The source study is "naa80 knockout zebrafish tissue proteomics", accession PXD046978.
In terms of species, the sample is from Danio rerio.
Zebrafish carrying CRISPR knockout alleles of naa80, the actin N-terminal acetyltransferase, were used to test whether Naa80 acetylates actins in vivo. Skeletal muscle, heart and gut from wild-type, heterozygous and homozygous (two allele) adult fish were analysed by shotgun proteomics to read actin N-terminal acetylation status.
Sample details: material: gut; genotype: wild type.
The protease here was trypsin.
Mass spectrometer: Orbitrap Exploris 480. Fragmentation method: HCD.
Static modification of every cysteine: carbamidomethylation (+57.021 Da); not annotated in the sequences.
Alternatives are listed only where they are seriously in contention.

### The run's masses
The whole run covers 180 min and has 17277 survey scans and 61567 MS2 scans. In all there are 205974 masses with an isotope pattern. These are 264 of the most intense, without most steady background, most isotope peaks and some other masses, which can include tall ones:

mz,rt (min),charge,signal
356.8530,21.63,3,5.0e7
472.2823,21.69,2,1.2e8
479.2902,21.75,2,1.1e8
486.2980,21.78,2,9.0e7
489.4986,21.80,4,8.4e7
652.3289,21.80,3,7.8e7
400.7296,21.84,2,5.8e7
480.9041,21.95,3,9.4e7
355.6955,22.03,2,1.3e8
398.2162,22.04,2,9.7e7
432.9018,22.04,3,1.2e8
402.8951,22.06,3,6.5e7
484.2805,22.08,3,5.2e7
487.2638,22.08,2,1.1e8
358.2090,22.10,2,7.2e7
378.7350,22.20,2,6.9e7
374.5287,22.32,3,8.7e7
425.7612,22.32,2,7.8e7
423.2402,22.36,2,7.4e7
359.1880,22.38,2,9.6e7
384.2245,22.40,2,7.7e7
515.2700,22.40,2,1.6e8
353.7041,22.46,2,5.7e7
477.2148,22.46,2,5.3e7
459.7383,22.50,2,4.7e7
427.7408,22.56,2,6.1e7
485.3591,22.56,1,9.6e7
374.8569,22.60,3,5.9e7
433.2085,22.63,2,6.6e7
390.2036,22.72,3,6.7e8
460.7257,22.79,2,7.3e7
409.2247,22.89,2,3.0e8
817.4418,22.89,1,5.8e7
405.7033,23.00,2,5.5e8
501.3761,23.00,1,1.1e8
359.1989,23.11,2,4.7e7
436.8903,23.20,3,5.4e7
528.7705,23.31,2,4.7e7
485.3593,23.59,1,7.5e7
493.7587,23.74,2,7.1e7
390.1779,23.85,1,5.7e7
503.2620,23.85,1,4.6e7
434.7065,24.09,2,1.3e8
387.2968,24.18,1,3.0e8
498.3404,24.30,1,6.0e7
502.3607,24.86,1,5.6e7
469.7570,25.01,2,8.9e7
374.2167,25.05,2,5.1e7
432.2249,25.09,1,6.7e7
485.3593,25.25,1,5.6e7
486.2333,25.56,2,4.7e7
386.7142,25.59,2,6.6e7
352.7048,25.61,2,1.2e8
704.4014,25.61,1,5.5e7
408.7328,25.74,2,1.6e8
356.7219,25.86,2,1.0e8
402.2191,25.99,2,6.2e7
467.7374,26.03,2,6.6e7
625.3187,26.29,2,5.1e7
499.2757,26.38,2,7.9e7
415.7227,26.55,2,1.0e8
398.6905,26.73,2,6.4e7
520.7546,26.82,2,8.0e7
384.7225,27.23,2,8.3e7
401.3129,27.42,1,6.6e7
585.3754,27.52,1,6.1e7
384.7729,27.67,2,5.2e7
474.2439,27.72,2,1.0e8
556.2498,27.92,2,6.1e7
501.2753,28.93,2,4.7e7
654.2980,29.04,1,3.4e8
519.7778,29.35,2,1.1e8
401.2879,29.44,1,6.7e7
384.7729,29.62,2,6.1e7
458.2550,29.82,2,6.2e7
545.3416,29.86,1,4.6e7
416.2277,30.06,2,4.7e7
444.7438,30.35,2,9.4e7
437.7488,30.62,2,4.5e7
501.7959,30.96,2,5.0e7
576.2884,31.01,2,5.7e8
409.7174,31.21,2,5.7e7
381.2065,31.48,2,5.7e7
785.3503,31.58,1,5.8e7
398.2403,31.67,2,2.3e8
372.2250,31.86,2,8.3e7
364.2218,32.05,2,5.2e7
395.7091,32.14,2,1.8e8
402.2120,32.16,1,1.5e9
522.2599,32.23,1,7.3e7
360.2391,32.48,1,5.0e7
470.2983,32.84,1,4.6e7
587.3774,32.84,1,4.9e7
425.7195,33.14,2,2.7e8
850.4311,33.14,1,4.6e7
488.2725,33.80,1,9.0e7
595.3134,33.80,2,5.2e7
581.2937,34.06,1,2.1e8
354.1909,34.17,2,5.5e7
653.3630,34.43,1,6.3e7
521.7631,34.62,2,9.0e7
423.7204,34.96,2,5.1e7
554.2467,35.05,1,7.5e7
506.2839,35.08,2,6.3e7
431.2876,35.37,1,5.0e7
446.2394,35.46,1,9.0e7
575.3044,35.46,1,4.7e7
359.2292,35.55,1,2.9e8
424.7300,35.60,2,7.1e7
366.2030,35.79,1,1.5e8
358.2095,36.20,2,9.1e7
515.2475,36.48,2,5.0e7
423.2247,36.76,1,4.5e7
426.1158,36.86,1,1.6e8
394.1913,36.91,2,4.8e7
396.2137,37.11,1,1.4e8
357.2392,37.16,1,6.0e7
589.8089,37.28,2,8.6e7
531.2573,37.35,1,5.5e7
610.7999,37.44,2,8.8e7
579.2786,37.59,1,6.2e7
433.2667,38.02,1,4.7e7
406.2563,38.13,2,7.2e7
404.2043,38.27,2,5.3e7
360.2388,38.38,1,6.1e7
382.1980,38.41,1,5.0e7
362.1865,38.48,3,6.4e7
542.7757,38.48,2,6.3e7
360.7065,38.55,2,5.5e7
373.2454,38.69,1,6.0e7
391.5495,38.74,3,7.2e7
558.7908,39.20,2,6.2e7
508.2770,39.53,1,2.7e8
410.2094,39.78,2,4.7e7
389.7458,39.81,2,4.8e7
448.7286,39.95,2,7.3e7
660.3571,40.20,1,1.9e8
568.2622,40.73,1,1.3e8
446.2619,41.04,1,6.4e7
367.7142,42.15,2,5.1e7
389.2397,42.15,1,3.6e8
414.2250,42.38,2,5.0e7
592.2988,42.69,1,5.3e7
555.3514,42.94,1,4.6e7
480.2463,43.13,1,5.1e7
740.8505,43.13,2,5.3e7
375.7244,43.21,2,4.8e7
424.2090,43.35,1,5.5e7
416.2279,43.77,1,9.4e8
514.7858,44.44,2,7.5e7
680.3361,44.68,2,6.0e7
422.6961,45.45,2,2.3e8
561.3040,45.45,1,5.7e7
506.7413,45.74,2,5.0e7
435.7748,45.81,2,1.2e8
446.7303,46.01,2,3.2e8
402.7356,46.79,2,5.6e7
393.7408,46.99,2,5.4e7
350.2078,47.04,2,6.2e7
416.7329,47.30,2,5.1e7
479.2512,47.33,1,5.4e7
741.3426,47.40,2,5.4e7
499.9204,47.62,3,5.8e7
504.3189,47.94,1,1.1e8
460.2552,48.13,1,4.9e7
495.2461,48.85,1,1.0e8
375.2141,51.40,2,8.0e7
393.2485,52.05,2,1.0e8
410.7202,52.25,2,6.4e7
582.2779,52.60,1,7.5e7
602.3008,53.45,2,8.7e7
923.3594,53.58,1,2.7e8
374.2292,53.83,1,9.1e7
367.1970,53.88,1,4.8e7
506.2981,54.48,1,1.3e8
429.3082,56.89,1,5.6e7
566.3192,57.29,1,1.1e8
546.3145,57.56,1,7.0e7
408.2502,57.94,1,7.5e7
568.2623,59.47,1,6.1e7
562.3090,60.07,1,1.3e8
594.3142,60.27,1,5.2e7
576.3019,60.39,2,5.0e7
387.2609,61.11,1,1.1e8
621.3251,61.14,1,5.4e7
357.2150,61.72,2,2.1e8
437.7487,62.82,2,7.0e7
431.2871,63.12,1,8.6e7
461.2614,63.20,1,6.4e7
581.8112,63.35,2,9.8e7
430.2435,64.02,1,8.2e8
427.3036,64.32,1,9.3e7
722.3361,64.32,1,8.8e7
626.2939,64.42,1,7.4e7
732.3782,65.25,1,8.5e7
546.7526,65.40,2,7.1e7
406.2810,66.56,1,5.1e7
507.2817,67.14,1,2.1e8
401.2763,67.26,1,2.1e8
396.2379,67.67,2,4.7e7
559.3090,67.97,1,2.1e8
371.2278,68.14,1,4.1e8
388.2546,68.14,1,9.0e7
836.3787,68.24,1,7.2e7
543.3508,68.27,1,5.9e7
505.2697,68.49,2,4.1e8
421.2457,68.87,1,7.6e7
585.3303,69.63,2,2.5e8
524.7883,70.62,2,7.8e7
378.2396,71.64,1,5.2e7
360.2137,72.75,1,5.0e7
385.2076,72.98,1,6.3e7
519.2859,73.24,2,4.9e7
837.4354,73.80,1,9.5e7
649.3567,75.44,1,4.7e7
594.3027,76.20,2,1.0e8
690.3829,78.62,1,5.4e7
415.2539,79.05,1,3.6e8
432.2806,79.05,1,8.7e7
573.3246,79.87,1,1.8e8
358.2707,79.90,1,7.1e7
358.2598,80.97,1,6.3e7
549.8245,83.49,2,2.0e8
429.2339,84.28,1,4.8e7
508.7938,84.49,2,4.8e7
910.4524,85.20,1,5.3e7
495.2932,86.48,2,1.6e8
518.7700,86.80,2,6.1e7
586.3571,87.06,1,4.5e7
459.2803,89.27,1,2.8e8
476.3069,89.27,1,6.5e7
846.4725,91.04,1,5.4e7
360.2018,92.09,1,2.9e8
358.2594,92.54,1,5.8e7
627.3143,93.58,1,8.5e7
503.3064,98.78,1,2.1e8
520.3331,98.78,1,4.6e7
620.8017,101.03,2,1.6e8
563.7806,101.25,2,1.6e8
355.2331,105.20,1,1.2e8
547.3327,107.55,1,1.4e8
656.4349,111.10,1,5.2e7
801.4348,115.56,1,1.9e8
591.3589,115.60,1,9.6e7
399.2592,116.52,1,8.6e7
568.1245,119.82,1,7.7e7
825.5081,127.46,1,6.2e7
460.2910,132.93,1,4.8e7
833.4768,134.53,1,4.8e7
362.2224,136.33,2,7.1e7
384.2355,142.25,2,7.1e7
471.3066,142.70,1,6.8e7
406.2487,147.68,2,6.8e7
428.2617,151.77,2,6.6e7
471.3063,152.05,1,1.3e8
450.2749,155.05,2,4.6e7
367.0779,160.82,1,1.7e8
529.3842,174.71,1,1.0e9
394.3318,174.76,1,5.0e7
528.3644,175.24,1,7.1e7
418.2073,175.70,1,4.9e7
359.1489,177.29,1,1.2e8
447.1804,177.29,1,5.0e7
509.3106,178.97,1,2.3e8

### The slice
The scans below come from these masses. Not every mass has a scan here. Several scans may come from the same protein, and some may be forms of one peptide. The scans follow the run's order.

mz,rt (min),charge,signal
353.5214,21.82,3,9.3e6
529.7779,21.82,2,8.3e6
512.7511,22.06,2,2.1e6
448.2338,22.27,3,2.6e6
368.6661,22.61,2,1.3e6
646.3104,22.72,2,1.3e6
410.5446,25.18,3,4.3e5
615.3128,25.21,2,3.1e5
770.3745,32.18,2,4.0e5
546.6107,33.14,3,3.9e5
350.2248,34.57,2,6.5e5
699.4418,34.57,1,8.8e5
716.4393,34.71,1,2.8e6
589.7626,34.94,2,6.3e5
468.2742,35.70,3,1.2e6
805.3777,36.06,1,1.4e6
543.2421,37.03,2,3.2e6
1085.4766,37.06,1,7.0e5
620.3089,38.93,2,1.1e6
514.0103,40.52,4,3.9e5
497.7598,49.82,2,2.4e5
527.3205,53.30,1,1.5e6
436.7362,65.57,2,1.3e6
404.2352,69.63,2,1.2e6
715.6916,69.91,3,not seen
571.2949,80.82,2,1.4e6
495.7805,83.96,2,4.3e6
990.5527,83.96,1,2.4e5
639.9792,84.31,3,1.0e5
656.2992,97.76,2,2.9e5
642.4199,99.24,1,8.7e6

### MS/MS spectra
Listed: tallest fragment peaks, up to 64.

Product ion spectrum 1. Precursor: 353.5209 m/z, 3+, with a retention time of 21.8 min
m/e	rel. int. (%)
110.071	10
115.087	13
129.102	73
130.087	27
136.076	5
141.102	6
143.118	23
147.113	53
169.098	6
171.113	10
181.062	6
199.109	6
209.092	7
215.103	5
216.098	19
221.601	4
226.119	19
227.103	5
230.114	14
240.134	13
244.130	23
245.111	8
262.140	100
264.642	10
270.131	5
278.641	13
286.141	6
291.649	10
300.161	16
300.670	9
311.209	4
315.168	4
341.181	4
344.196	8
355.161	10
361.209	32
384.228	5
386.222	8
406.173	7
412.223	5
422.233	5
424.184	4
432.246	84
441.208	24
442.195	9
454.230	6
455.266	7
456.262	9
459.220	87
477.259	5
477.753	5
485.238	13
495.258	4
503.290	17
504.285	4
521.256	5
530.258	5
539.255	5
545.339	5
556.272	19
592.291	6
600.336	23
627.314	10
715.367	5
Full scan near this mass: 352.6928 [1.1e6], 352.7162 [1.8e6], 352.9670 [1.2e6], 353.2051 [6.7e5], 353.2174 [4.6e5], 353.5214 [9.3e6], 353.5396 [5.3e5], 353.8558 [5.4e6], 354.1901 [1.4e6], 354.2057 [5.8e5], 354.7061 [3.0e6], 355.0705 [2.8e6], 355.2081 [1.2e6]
Sequence: SQKDPAAVDK
Confidence: secure
From: Protein S100 (s100a10b, Q7ZVA4)
Annotation: 129.102 = y1-H2O; 130.087 = y1-NH3; 141.102 = internal PA-CO; 143.118 = internal AV-CO; 147.113 = y1; 169.098 = internal PA; 171.113 = internal AV; 215.103 = internal VD; 216.098 = b2; 221.601 = b4-NH3 2+; 230.114 = b4 2+; 240.134 = internal PAA; 244.130 = y2-H2O; 245.111 = y2-NH3; 262.140 = y2; 270.131 = b5-NH3 2+; 278.641 = b5 2+; 286.141 = internal AVD; 300.670 = y6 2+; 341.181 = internal KDP; 344.196 = b3; 355.161 = internal DPAA; 361.209 = y3; 412.223 = internal KDPA; 422.233 = y8 2+; 432.246 = y4; 441.208 = b4-H2O; 442.195 = b4-NH3; 454.230 = internal PAAVD; 459.220 = b4; 477.259 = y9-H2O 2+; 477.753 = y9-NH3 2+; 556.272 = b5; 600.336 = y6; 627.314 = b6; 715.367 = y7

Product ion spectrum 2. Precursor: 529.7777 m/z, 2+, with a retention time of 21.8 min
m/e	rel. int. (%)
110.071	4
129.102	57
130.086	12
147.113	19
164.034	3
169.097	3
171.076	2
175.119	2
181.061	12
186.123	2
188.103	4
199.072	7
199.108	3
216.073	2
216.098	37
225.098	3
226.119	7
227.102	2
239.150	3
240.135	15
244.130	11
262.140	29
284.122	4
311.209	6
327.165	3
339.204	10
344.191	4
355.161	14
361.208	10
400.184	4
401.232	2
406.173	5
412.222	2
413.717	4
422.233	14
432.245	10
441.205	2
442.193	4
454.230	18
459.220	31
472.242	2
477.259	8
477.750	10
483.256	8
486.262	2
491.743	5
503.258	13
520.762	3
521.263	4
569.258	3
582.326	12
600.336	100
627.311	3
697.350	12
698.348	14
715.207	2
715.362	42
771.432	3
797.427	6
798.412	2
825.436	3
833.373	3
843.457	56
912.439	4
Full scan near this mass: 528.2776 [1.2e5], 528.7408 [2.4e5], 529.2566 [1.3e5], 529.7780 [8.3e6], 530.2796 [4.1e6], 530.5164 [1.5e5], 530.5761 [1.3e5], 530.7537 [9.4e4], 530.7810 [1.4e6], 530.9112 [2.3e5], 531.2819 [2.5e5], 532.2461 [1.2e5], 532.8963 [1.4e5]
Same neutral mass as scan 1, in a different charge state and at about the same time. Shared peaks include scan 1's b6, y1, y2, y3, y4, y6, y7 and y8 2+.
Sequence: SQKDPAAVDK
Confidence: secure
From: Protein S100 (s100a10b, Q7ZVA4)
Annotation: 129.102 = y1-H2O; 130.086 = y1-NH3; 147.113 = y1; 169.097 = internal PA; 188.103 = a2; 199.072 = b2-NH3; 216.098 = b2; 240.135 = internal PAA; 244.130 = y2-H2O; 262.140 = y2; 284.122 = internal DPA; 327.165 = b3-NH3; 339.204 = internal PAAV; 344.191 = b3; 355.161 = internal DPAA; 361.208 = y3; 412.222 = internal KDPA; 413.717 = y8-NH3 2+; 422.233 = y8 2+; 432.245 = y4; 441.205 = b4-H2O; 442.193 = b4-NH3; 454.230 = internal PAAVD; 459.220 = b4; 477.259 = y9-H2O 2+; 477.750 = y9-NH3 2+; 486.262 = y9 2+; 521.263 = precursor-NH3 2+; 582.326 = y6-H2O; 600.336 = y6; 627.311 = b6; 697.350 = y7-H2O; 698.348 = b7; 715.362 = y7; 843.457 = y8; 912.439 = b9

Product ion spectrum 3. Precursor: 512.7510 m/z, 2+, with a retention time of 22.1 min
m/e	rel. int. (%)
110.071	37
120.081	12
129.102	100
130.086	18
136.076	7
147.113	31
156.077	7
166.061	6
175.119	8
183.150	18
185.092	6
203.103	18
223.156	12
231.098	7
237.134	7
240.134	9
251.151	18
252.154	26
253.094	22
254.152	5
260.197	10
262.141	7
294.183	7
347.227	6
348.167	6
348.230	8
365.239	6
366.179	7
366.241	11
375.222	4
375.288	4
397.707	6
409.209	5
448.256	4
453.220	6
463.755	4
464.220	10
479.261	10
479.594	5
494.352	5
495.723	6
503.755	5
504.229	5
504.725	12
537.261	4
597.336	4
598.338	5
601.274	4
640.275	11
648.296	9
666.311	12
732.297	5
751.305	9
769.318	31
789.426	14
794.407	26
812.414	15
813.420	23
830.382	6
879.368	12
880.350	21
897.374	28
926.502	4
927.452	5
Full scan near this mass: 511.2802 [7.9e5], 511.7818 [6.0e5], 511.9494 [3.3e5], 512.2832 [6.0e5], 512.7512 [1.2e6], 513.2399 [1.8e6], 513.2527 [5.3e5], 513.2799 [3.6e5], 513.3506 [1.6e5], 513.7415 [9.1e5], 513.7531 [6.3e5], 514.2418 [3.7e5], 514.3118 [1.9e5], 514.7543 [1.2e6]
Sequence: TEKEQFDK
Confidence: secure
From: glutathione transferase (gsta.1, Q6P962)
Annotation: 120.081 = imm F; 129.102 = y1-H2O; 130.086 = y1-NH3; 147.113 = y1; 203.103 = a2; 231.098 = b2; 262.141 = y2; 397.707 = y6 2+; 409.209 = y3; 453.220 = y7-H2O 2+; 648.296 = y5-H2O; 666.311 = y5; 794.407 = y6

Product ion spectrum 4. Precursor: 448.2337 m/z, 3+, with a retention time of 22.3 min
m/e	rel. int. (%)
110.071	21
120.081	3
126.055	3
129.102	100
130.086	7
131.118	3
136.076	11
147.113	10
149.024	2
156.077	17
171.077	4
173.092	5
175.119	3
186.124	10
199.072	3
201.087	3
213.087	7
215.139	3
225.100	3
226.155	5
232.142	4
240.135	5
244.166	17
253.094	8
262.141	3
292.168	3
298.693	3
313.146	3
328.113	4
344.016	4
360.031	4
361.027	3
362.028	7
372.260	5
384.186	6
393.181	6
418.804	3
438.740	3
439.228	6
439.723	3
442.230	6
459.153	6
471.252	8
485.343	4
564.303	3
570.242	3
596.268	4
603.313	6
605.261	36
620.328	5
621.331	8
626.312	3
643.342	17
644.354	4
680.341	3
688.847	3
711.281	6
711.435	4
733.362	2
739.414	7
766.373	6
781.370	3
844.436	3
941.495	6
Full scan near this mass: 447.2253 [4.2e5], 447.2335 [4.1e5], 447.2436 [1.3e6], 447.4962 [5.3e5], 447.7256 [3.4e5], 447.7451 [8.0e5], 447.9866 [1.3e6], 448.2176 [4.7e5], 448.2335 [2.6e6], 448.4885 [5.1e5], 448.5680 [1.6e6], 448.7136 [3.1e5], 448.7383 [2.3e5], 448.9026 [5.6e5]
Sequence: ESGKPDDELKPK
Confidence: secure
From: Tyrosine--tRNA ligase, cytoplasmic (yars1, Q6TGS6)
Annotation: 129.102 = y1-H2O; 130.086 = y1-NH3; 147.113 = y1; 199.072 = b2-H2O; 226.155 = y2-H2O; 244.166 = y2; 298.693 = y5-H2O 2+; 372.260 = y3; 384.186 = b4-H2O; 442.230 = precursor-H2O 3+; 471.252 = y8 2+; 485.343 = y4; 596.268 = b6-H2O; 844.436 = y7; 941.495 = y8

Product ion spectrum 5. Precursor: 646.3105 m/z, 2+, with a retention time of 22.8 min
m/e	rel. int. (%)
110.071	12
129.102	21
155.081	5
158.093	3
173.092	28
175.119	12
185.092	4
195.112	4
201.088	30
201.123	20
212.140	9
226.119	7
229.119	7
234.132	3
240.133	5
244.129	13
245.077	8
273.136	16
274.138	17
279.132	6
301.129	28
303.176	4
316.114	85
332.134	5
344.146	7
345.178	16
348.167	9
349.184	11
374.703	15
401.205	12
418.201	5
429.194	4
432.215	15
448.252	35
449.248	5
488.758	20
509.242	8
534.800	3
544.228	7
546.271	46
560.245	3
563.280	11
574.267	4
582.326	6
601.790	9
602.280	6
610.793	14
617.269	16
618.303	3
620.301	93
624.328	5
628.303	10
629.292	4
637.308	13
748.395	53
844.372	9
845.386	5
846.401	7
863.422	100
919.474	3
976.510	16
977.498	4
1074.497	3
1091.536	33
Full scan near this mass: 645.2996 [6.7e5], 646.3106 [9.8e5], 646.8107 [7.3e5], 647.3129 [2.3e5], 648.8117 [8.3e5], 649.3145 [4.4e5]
Sequence: AEDIDKGDVSSR
Confidence: secure
From: Elongation factor 2b (eef2b, Q6P3J5)
Annotation: 158.093 = y1-NH3; 173.092 = a2; 175.119 = y1; 201.088 = b2; 201.123 = internal DI-CO; 229.119 = internal DI; 244.129 = internal DK; 245.077 = internal ED; 274.138 = internal VSS; 316.114 = b3; 344.146 = internal DID; 349.184 = y3; 374.703 = y7 2+; 432.215 = y8 2+; 448.252 = y4; 488.758 = y9 2+; 544.228 = b5; 546.271 = y10 2+; 563.280 = y5; 601.790 = y11-H2O 2+; 610.793 = y11 2+; 620.301 = y6; 637.308 = precursor-H2O 2+; 748.395 = y7; 844.372 = b8; 846.401 = y8-NH3; 863.422 = y8; 976.510 = y9; 1091.536 = y10

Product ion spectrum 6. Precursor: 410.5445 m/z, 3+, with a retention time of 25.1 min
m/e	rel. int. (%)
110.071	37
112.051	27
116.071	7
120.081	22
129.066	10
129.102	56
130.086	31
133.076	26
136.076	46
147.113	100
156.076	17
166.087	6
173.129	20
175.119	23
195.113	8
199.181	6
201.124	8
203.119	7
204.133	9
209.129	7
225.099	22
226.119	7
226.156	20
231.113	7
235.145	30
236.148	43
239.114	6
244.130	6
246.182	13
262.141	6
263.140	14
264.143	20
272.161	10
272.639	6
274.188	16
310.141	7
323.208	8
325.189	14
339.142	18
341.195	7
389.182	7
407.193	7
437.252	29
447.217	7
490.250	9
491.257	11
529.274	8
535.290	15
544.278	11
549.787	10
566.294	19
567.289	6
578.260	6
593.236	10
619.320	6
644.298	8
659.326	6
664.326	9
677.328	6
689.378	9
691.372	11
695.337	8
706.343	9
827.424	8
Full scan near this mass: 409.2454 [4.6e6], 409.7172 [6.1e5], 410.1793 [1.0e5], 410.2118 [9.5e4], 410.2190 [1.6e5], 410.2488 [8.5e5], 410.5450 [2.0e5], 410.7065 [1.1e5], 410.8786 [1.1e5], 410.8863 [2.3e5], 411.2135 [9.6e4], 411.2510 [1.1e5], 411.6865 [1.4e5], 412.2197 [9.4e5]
Sequence: KPPPDEEYVR
Confidence: secure
From: glutathione transferase (gsta.1, Q6P962)
Annotation: 136.076 = imm Y; 175.119 = y1; 209.129 = b2-NH3; 226.156 = b2; 274.188 = y2; 310.141 = internal PPD; 323.208 = b3; 407.193 = internal PPPD; 437.252 = y3; 535.290 = b5; 566.294 = y4; 664.326 = b6; 677.328 = y5-H2O; 695.337 = y5

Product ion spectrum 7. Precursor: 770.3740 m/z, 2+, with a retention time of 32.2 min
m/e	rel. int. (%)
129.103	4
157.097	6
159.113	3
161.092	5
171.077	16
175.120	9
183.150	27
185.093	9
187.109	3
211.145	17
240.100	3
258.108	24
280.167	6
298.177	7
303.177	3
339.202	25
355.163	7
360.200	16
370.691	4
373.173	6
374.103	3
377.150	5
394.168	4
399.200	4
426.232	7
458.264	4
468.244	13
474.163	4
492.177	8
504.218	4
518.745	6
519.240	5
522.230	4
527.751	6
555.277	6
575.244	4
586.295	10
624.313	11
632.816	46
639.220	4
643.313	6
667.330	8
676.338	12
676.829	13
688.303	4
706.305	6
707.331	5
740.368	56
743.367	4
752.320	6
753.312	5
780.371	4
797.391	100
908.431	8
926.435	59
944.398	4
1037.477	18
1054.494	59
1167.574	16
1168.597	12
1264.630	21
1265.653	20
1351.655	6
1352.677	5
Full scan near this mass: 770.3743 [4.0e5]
Sequence: STSPIQEGPGPEGQR
Confidence: secure
From: Coronin-7 isoform X1 (coro7, A0AC58IY37)
Annotation: 157.097 = internal SP-CO; 161.092 = a2; 171.077 = b2-H2O; 175.120 = y1; 183.150 = internal PI-CO; 185.093 = internal SP; 211.145 = internal PI; 258.108 = b3-H2O; 280.167 = internal SPI-H2O; 298.177 = internal SPI; 303.177 = y2; 339.202 = internal PIQ; 355.163 = b4-H2O; 360.200 = y3; 370.691 = y7 2+; 373.173 = b4; 399.200 = y8 2+; 426.232 = internal SPIQ; 468.244 = b5-H2O; 518.745 = y10-H2O 2+; 519.240 = y10-NH3 2+; 527.751 = y10 2+; 586.295 = y5; 624.313 = y12-NH3 2+; 632.816 = y12 2+; 643.313 = y6; 667.330 = y13-H2O 2+; 676.338 = y13 2+; 740.368 = y7; 743.367 = b7; 780.371 = y8-NH3; 797.391 = y8; 908.431 = y9-H2O; 926.435 = y9; 1037.477 = y10-NH3; 1054.494 = y10; 1167.574 = y11; 1264.630 = y12; 1351.655 = y13

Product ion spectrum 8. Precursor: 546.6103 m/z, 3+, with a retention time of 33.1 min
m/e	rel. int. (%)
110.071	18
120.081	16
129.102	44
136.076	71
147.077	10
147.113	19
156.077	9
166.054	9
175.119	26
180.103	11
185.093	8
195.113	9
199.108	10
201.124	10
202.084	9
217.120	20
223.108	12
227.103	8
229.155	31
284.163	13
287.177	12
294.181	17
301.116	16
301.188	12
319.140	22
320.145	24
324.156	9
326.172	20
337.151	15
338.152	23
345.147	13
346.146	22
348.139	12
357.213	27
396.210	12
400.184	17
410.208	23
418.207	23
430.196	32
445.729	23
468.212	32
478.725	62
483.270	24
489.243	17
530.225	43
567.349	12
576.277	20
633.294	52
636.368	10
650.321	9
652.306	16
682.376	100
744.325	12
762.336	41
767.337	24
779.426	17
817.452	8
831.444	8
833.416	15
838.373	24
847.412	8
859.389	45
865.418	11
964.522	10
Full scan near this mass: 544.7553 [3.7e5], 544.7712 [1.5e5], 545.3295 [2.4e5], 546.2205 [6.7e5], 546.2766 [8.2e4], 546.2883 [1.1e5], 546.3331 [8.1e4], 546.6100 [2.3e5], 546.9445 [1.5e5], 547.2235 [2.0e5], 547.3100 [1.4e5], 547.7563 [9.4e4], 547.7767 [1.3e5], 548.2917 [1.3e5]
Sequence: KVEPLDPPEGSAAGDR
Confidence: secure
From: Tyrosine--tRNA ligase, cytoplasmic (yars1, Q6TGS6)
Annotation: 175.119 = y1; 324.156 = internal PPE; 326.172 = internal VEP; 357.213 = b3; 418.207 = y4; 430.196 = y9 2+; 478.725 = y10 2+; 489.243 = y5; 567.349 = b5; 576.277 = y6; 633.294 = y7; 682.376 = b6; 744.325 = y8-H2O; 762.336 = y8; 779.426 = b7; 859.389 = y9

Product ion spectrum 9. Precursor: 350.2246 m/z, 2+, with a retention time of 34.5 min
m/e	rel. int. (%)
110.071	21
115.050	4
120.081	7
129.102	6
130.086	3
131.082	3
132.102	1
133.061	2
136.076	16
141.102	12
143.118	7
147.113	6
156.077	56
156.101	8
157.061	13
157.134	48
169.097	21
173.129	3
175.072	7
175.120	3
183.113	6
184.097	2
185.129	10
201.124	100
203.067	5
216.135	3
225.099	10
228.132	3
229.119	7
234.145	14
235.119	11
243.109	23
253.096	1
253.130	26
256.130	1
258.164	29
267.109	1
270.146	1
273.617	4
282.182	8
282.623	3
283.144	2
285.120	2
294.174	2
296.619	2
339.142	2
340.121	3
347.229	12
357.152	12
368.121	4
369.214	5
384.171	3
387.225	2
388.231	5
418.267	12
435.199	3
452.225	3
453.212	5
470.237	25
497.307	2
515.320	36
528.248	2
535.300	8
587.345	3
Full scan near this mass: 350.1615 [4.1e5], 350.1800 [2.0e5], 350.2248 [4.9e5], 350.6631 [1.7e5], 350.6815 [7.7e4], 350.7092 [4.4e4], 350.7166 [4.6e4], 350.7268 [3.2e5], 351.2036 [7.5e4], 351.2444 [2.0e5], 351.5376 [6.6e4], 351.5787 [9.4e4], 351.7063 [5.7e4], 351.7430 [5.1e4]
Sequence: ALPAISK
Confidence: secure
From: glutathione transferase (gsta.1, Q6P962)
Annotation: 129.102 = y1-H2O; 130.086 = y1-NH3; 141.102 = internal PA-CO; 147.113 = y1; 157.134 = a2; 169.097 = internal PA; 185.129 = b2; 201.124 = y4-NH3 2+; 216.135 = y2-H2O; 234.145 = y2; 258.164 = y5 2+; 282.182 = b3; 347.229 = y3; 369.214 = internal PAIS; 418.267 = y4; 497.307 = y5-H2O; 515.320 = y5

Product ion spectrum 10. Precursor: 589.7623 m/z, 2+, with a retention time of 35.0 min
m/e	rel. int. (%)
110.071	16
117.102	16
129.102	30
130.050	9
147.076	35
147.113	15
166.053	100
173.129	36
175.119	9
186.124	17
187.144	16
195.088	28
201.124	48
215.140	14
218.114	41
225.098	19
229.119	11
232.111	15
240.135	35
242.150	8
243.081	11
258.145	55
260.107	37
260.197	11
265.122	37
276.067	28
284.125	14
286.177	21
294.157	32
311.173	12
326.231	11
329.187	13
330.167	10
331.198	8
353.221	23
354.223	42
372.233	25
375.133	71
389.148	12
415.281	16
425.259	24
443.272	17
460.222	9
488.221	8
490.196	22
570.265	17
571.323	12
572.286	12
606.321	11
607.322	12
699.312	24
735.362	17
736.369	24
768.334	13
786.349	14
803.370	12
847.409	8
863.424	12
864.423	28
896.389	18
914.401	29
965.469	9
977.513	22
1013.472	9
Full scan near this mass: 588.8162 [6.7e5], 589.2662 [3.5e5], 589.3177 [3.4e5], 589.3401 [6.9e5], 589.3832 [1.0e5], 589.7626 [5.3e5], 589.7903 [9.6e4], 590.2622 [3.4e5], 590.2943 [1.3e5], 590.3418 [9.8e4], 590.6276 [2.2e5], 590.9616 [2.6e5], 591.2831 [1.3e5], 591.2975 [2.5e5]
Sequence: GHVFEESQVM[Oxidation]
Confidence: secure
From: Elongation factor 2b (eef2b, Q6P3J5)
Annotation: 110.071 = imm H; 166.053 = y1; 195.088 = b2; 201.124 = y2-CH4SO; 265.122 = y2; 294.157 = b3; 570.265 = b5; 699.312 = b6; 768.334 = b7-H2O; 786.349 = b7; 896.389 = b8-H2O; 914.401 = b8; 1013.472 = b9

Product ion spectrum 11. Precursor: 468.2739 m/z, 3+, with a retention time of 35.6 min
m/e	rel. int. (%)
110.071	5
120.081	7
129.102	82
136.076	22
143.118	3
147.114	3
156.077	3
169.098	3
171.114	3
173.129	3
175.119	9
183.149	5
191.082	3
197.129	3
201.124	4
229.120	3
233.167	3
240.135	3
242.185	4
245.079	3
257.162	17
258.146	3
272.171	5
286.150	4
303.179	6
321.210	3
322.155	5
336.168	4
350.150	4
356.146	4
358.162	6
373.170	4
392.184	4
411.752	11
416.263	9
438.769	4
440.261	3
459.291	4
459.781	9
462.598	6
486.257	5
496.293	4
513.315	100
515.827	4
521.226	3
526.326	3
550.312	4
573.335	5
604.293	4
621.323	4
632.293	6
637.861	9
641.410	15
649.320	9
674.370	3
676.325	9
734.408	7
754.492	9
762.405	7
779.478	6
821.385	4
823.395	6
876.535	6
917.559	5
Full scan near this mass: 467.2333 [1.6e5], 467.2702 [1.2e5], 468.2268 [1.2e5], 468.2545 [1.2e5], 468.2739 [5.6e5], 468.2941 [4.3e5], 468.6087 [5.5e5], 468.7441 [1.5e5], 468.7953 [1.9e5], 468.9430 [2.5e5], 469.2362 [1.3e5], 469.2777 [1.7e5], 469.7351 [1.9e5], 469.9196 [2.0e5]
Sequence: KEDLYLKPIQR
Confidence: secure
From: Elongation factor 2b (eef2b, Q6P3J5)
Annotation: 136.076 = imm Y; 175.119 = y1; 201.124 = internal DL-CO; 229.120 = internal DL; 240.135 = b2-H2O; 242.185 = internal LK; 245.079 = internal ED; 257.162 = y4 2+; 258.146 = b2; 286.150 = y2-NH3; 303.179 = y2; 321.210 = y5 2+; 356.146 = b3-NH3; 358.162 = internal EDL; 373.170 = b3; 392.184 = internal DLY; 416.263 = y3; 462.598 = precursor-NH3 3+; 486.257 = b4; 496.293 = y4-NH3; 513.315 = y4; 515.827 = y8 2+; 521.226 = internal EDLY; 573.335 = y9 2+; 621.323 = a5; 632.293 = b5-NH3; 637.861 = y10 2+; 641.410 = y5; 649.320 = b5; 734.408 = a6; 754.492 = y6; 762.405 = b6; 917.559 = y7

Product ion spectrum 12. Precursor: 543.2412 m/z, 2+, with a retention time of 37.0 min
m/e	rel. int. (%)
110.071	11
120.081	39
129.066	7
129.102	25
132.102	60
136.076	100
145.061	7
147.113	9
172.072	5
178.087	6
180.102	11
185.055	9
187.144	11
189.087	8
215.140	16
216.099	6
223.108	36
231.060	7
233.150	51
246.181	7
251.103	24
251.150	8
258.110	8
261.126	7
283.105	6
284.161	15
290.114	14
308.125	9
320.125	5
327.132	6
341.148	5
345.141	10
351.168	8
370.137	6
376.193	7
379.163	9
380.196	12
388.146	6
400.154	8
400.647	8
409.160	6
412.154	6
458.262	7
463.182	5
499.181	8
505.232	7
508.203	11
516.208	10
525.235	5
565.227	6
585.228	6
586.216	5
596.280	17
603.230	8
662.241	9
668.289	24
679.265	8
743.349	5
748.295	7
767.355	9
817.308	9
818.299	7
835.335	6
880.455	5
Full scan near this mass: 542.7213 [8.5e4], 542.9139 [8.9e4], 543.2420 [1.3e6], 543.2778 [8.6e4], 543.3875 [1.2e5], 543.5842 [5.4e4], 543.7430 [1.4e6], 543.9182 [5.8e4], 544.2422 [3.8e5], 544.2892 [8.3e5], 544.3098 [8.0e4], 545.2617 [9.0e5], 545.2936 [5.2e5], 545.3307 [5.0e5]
Sequence: YSGAEGNSSTL
Confidence: secure
From: Protein S100 (s100a10b, Q7ZVA4)
Annotation: 129.066 = internal GA; 132.102 = y1; 136.076 = imm Y; 145.061 = internal SG; 172.072 = internal GN; 189.087 = internal ST; 215.140 = y2-H2O; 216.099 = internal SGA; 223.108 = a2; 233.150 = y2; 251.103 = b2; 258.110 = internal GAE; 290.114 = b3-H2O; 308.125 = b3; 345.141 = internal SGAE; 351.168 = a4; 379.163 = b4; 388.146 = internal EGNS; 508.203 = b5; 565.227 = b6; 662.241 = b7-NH3; 679.265 = b7; 748.295 = b8-H2O

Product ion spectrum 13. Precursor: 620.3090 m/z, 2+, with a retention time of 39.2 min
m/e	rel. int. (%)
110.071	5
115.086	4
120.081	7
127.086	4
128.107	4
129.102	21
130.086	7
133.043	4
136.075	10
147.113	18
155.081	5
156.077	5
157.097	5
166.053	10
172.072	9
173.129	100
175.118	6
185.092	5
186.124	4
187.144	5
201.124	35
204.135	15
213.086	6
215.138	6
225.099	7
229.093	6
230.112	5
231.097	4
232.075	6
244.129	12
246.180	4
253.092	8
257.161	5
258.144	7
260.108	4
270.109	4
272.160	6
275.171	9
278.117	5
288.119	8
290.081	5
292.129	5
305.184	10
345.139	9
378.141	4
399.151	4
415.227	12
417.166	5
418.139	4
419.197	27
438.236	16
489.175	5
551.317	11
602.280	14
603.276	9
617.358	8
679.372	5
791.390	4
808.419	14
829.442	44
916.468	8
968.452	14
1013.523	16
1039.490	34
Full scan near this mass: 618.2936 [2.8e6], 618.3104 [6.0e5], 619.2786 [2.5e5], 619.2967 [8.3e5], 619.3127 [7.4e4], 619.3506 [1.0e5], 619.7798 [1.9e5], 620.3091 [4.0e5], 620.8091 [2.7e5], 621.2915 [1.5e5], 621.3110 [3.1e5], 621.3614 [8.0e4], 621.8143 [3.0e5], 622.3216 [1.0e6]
Sequence: SIACEQLYQK
Confidence: secure
From: Protein S100 (s100a10b, Q7ZVA4)
Annotation: 129.102 = y1-H2O; 130.086 = y1-NH3; 133.043 = imm C(cam); 136.075 = imm Y; 147.113 = y1; 173.129 = a2; 201.124 = b2; 232.075 = internal AC; 257.161 = y2-H2O; 258.144 = y2-NH3; 272.160 = b3; 275.171 = y2; 290.081 = internal CE; 292.129 = internal YQ; 418.139 = internal CEQ; 438.236 = y3; 489.175 = internal ACEQ; 551.317 = y4; 679.372 = y5; 791.390 = y6-NH3; 808.419 = y6; 968.452 = y7; 1039.490 = y8

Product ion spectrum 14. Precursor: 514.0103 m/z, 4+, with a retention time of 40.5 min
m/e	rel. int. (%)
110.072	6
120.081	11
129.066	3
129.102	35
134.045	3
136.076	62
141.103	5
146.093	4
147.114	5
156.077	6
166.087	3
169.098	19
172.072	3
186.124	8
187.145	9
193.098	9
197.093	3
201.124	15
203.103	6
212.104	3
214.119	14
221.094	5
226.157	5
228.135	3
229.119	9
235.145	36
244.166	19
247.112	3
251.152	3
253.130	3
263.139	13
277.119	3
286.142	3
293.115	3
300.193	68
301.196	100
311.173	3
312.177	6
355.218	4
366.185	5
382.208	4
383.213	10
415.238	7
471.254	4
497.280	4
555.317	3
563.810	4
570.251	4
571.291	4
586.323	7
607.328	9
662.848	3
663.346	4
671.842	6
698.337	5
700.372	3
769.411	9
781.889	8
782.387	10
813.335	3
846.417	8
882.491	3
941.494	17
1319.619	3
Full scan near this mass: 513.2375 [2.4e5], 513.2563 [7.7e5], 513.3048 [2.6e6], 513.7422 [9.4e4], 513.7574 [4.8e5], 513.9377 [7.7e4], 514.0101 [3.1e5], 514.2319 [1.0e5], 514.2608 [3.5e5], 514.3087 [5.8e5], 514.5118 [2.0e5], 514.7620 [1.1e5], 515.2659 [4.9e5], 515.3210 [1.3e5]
Compared with scan 4, the neutral mass is about 710.33 Da heavier. The peaks in common include that scan's y1, y2, y8 and y8 2+.
Sequence: VYVEGYESGKPDDELKPK
Confidence: secure
From: Tyrosine--tRNA ligase, cytoplasmic (yars1, Q6TGS6)
Annotation: 129.102 = y1-H2O; 136.076 = imm Y; 147.114 = y1; 226.157 = y2-H2O; 235.145 = a2; 244.166 = y2; 263.139 = b2; 286.142 = internal VEG; 471.254 = y8 2+; 563.810 = y10 2+; 607.328 = y11 2+; 662.848 = y12-H2O 2+; 663.346 = y12-NH3 2+; 671.842 = y12 2+; 698.337 = internal PDDELK; 781.889 = y14 2+; 782.387 = y14 2+ M+1; 846.417 = y15 2+; 941.494 = y8

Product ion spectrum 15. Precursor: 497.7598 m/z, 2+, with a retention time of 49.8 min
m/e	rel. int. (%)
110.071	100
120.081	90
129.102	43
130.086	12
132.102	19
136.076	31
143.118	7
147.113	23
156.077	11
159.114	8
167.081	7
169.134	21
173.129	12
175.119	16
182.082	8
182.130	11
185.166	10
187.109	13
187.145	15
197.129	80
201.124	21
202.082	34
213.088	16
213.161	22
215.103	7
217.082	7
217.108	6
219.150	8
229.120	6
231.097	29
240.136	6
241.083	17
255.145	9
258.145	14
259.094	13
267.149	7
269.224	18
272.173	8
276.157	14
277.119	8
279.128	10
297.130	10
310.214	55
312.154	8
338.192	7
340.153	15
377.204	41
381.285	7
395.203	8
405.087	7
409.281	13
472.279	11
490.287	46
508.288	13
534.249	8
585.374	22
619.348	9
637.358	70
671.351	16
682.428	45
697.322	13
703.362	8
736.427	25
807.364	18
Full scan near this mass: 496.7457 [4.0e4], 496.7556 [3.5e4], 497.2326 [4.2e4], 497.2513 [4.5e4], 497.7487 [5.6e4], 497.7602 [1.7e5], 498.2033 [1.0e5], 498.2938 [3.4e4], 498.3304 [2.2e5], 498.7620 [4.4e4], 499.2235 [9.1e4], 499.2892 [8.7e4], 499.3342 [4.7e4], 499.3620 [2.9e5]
Sequence: EEVFLTEK
Confidence: secure
From: glutathione transferase (gsta.1, Q6P962)
Annotation: 120.081 = imm F; 129.102 = y1-H2O; 130.086 = y1-NH3; 147.113 = y1; 231.097 = a2; 241.083 = b2-H2O; 258.145 = y2-H2O; 259.094 = b2; 276.157 = y2; 340.153 = b3-H2O; 377.204 = y3; 472.279 = y4-H2O; 490.287 = y4; 619.348 = y5-H2O; 637.358 = y5; 736.427 = y6

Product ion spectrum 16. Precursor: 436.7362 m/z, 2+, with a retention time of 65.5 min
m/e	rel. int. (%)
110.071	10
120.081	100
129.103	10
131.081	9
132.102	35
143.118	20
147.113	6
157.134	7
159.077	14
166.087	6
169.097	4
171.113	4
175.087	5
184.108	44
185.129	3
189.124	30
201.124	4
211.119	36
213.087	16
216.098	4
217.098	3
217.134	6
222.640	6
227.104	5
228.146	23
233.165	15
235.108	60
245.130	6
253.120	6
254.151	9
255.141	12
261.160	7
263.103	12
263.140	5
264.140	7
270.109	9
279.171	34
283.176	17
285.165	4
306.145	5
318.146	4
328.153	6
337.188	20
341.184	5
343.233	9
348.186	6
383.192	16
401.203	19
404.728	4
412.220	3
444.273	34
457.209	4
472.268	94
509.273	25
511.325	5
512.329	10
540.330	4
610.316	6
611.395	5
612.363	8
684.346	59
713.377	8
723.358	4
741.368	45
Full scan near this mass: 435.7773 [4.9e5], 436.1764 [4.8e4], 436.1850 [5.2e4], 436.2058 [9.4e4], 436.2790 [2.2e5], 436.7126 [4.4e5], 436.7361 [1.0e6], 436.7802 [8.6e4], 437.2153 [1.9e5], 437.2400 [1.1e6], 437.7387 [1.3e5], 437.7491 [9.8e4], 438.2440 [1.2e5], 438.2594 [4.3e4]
Sequence: ARPFPDGL
Confidence: secure
From: Elongation factor 2b (eef2b, Q6P3J5)
Annotation: 120.081 = imm F; 132.102 = y1; 171.113 = y2-H2O; 189.124 = y2; 211.119 = b2-NH3; 213.087 = internal PD; 217.134 = internal PF-CO; 228.146 = b2; 245.130 = internal PF; 270.109 = internal PDG; 285.165 = b5 2+; 383.192 = y4-H2O; 401.203 = y4; 444.273 = a4; 457.209 = internal PFPD; 472.268 = b4; 684.346 = b6; 713.377 = a7; 723.358 = b7-H2O; 741.368 = b7

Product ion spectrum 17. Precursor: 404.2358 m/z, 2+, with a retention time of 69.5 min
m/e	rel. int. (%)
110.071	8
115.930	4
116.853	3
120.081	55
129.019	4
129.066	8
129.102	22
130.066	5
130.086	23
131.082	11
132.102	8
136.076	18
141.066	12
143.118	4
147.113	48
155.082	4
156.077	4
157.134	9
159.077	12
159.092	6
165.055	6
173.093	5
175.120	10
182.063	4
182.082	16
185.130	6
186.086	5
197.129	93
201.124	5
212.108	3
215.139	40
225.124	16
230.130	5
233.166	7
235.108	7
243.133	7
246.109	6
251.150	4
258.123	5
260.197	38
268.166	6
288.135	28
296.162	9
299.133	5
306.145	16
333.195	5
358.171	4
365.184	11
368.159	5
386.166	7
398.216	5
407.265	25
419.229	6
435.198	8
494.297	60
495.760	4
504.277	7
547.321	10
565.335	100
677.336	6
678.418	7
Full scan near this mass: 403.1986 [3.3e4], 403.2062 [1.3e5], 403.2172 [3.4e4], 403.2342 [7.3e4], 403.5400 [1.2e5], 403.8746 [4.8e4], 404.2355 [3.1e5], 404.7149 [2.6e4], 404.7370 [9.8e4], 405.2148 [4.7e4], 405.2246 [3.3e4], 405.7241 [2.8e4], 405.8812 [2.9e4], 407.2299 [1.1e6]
Sequence: ELASFLK
Confidence: secure
From: Protein S100 (s100a10b, Q7ZVA4)
Annotation: 120.081 = imm F; 129.102 = y1-H2O; 130.086 = y1-NH3; 131.082 = internal AS-CO; 141.066 = internal AS-H2O; 147.113 = y1; 157.134 = internal LA-CO; 159.077 = internal AS; 185.130 = internal LA; 215.139 = a2; 225.124 = b2-H2O; 235.108 = internal SF; 243.133 = b2; 260.197 = y2; 288.135 = internal ASF-H2O; 296.162 = b3-H2O; 306.145 = internal ASF; 407.265 = y3; 419.229 = internal LASF; 494.297 = y4; 547.321 = y5-H2O; 565.335 = y5; 678.418 = y6

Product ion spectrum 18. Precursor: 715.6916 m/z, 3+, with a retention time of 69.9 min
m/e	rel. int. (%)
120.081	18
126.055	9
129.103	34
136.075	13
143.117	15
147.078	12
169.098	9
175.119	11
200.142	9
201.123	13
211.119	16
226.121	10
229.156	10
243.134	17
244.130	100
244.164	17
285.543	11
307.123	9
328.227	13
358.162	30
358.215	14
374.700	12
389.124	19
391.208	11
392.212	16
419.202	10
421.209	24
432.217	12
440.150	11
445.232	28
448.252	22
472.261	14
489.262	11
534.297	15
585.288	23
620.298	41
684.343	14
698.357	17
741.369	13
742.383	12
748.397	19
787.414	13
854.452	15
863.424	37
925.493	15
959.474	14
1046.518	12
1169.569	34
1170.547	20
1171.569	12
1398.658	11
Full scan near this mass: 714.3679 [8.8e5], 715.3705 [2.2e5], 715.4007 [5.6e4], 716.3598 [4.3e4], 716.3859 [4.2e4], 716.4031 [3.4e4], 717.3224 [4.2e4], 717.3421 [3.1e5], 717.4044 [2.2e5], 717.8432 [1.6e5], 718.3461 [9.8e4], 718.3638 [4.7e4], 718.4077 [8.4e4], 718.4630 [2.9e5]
Relative to scan 5, the neutral mass is about 853.45 Da heavier. The peaks in common include that scan's y1, y4, y6, y7, y7 2+, y8 and y8 2+. Moved by the same mass: scan 5's b3 to 1169.569 (b11 here).
Sequence: ARPFPDGLAEDIDKGDVSSR
Confidence: secure
From: Elongation factor 2b (eef2b, Q6P3J5)
Annotation: 120.081 = imm F; 175.119 = y1; 211.119 = b2-NH3; 358.162 = internal EDI; 374.700 = y7 2+; 432.217 = y8 2+; 448.252 = y4; 472.261 = b4; 585.288 = b11 2+; 620.298 = y6; 684.343 = b6; 741.369 = b7; 748.397 = y7; 854.452 = b8; 863.424 = y8; 925.493 = b9; 959.474 = y18 2+; 1169.569 = b11

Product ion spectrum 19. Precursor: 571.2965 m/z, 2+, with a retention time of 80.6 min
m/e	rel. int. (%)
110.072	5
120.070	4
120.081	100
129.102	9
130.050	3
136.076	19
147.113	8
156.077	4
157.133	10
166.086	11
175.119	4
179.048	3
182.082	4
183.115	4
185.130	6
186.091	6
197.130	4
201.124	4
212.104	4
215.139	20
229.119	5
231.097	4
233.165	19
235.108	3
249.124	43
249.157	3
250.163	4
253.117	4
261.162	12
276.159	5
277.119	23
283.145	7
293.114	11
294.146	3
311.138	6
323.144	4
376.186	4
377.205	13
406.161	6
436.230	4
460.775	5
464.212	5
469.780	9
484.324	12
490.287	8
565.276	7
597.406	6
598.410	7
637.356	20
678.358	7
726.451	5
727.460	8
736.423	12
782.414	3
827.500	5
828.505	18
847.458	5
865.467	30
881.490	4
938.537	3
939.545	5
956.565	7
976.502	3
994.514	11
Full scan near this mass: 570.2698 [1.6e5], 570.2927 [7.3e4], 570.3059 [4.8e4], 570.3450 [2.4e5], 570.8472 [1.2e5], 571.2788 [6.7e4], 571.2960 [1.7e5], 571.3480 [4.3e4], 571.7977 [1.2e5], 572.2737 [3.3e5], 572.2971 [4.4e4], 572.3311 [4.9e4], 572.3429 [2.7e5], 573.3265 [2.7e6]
Against scan 15, this peptide measures about 147.07 Da heavier. Recurring here: scan 15's y1, y2, y3, y4, y5 and y6. Moved by the same mass: scan 15's b2 to 406.161 (b3 here).
Sequence: FEEVFLTEK
Confidence: secure
From: glutathione transferase (gsta.1, Q6P962)
Annotation: 120.081 = imm F; 129.102 = y1-H2O; 147.113 = y1; 197.130 = internal LT-H2O; 201.124 = internal EV-CO; 215.139 = internal LT; 229.119 = internal EV; 231.097 = internal TE; 233.165 = internal FL-CO; 249.124 = a2; 261.162 = internal FL; 276.159 = y2; 277.119 = b2; 376.186 = internal EVF; 377.205 = y3; 406.161 = b3; 490.287 = y4; 637.356 = y5; 736.423 = y6; 847.458 = y7-H2O; 865.467 = y7; 976.502 = y8-H2O; 994.514 = y8

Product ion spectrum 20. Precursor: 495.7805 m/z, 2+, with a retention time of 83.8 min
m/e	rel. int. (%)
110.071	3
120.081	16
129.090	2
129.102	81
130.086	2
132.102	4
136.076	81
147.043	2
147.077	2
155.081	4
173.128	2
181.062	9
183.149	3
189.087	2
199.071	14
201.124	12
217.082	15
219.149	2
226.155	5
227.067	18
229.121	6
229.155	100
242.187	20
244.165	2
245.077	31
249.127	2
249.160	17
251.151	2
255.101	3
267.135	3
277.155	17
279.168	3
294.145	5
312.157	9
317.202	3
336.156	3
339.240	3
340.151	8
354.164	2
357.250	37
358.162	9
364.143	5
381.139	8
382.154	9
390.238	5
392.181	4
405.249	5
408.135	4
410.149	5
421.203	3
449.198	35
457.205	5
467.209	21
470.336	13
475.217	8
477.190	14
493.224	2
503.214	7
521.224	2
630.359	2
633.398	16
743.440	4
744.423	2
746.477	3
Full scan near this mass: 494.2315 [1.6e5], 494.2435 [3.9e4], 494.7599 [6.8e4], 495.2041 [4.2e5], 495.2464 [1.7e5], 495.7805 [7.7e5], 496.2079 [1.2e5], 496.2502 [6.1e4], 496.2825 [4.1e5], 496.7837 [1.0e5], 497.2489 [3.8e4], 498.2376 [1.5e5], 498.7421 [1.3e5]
Sequence: EDLYLKPI
Confidence: secure
From: Elongation factor 2b (eef2b, Q6P3J5)
Annotation: 132.102 = y1; 136.076 = imm Y; 201.124 = internal DL-CO; 217.082 = a2; 226.155 = internal KP; 227.067 = b2-H2O; 229.121 = internal DL; 229.155 = y2; 242.187 = internal LK; 245.077 = b2; 249.160 = internal LY-CO; 277.155 = internal LY; 317.202 = y5 2+; 339.240 = y3-H2O; 340.151 = b3-H2O; 357.250 = y3; 358.162 = b3; 390.238 = internal LYL; 392.181 = internal DLY; 405.249 = internal YLK; 470.336 = y4; 503.214 = b4-H2O; 521.224 = b4; 633.398 = y5; 746.477 = y6

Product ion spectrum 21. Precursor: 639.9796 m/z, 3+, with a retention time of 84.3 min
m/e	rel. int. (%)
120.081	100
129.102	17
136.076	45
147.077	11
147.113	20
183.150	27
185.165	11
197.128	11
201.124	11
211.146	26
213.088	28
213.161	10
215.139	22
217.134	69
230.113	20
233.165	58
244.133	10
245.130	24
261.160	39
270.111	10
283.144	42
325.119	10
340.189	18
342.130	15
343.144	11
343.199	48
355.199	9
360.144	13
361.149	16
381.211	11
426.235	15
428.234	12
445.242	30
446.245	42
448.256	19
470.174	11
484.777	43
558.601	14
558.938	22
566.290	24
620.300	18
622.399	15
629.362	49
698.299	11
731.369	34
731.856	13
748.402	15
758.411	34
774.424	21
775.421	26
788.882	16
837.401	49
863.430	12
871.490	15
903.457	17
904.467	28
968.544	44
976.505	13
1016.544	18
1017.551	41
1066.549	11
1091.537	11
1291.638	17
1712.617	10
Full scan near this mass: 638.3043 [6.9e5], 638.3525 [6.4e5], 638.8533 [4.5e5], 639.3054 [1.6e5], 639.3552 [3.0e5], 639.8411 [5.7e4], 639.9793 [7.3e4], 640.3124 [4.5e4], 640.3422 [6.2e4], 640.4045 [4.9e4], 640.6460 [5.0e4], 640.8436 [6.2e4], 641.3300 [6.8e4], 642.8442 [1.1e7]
Against scan 18, the neutral mass is about 227.14 Da lighter. Shared peaks include scan 18's y4, y6, y7 and y8. Moved by the same mass: scan 18's b4 to 245.130 (b2 here).
Sequence: PFPDGLAEDIDKGDVSSR
Confidence: secure
From: Elongation factor 2b (eef2b, Q6P3J5)
Annotation: 120.081 = imm F; 217.134 = a2; 245.130 = b2; 270.111 = internal PDG; 448.256 = y4; 620.300 = y6; 731.369 = y14 2+; 748.402 = y7; 788.882 = y15 2+; 837.401 = y16 2+; 863.430 = y8; 976.505 = y9; 1091.537 = y10; 1291.638 = y12

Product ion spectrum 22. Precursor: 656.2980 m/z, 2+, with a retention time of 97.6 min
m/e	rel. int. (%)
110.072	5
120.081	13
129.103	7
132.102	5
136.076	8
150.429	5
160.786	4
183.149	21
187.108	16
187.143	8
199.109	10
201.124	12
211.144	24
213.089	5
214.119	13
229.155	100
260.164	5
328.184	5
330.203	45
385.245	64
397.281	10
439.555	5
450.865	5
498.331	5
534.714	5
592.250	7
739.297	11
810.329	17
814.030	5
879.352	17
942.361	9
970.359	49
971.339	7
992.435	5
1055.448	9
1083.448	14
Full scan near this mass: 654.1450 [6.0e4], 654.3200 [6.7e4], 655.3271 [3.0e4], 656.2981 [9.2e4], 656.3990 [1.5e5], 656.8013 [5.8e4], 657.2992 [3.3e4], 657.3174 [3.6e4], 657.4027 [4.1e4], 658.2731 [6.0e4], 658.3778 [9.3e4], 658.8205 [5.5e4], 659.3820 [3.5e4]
Sequence: DLEEDHACIPL
Confidence: secure
From: Elongation factor 2b (eef2b, Q6P3J5)
Annotation: 110.072 = imm H; 132.102 = y1; 201.124 = a2; 211.144 = y2-H2O; 229.155 = y2; 739.297 = b6; 810.329 = b7; 942.361 = a8; 970.359 = b8; 1055.448 = a9; 1083.448 = b9

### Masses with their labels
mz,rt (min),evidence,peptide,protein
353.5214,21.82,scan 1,SQKDPAAVDK,s100a10b
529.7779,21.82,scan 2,SQKDPAAVDK,s100a10b
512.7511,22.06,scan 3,TEKEQFDK,gsta.1
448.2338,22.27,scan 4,ESGKPDDELKPK,yars1
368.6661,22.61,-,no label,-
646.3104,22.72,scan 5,AEDIDKGDVSSR,eef2b
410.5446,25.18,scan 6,KPPPDEEYVR,gsta.1
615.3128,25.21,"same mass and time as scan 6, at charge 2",KPPPDEEYVR,gsta.1
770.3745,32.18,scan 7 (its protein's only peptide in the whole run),STSPIQEGPGPEGQR,coro7 (rests on one peptide)
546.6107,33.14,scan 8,KVEPLDPPEGSAAGDR,yars1
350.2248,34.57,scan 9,ALPAISK,gsta.1
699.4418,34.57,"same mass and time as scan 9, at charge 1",ALPAISK,gsta.1
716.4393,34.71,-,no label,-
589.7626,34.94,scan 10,GHVFEESQVM[Oxidation],eef2b
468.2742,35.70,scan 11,KEDLYLKPIQR,eef2b
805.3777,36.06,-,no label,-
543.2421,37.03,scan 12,YSGAEGNSSTL,s100a10b
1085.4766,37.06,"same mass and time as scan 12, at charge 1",YSGAEGNSSTL,s100a10b
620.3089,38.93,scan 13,SIACEQLYQK,s100a10b
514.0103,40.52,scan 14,VYVEGYESGKPDDELKPK,yars1
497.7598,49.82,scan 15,EEVFLTEK,gsta.1
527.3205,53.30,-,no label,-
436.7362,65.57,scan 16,ARPFPDGL,eef2b
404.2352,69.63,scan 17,ELASFLK,s100a10b
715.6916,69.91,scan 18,ARPFPDGLAEDIDKGDVSSR,eef2b
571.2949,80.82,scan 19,FEEVFLTEK,gsta.1
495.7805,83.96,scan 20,EDLYLKPI,eef2b
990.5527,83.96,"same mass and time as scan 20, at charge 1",EDLYLKPI,eef2b
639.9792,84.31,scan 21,PFPDGLAEDIDKGDVSSR,eef2b
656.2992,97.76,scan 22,DLEEDHACIPL,eef2b
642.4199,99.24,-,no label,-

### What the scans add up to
- Scans 1, 2, 12, 13 and 17: 4 peptides of Protein S100 (s100a10b, Q7ZVA4). These scans cover residues 19-29, 41-57 and 83-92 of its 100 residues.
- Scans 3, 6, 9, 15 and 19: 5 peptides of glutathione transferase (gsta.1, Q6P962). These scans cover residues 30-43, 188-194 and 203-212 of its 223 residues.
- Scans 4, 8 and 14: 3 peptides of Tyrosine--tRNA ligase, cytoplasmic (yars1, Q6TGS6). These scans cover residues 452-485 of its 529 residues.
- Scans 5, 10, 11, 16, 18, 20, 21 and 22: 8 peptides of Elongation factor 2b (eef2b, Q6P3J5). These scans cover residues 439-449, 560-570, 606-625 and 768-777 of its 858 residues.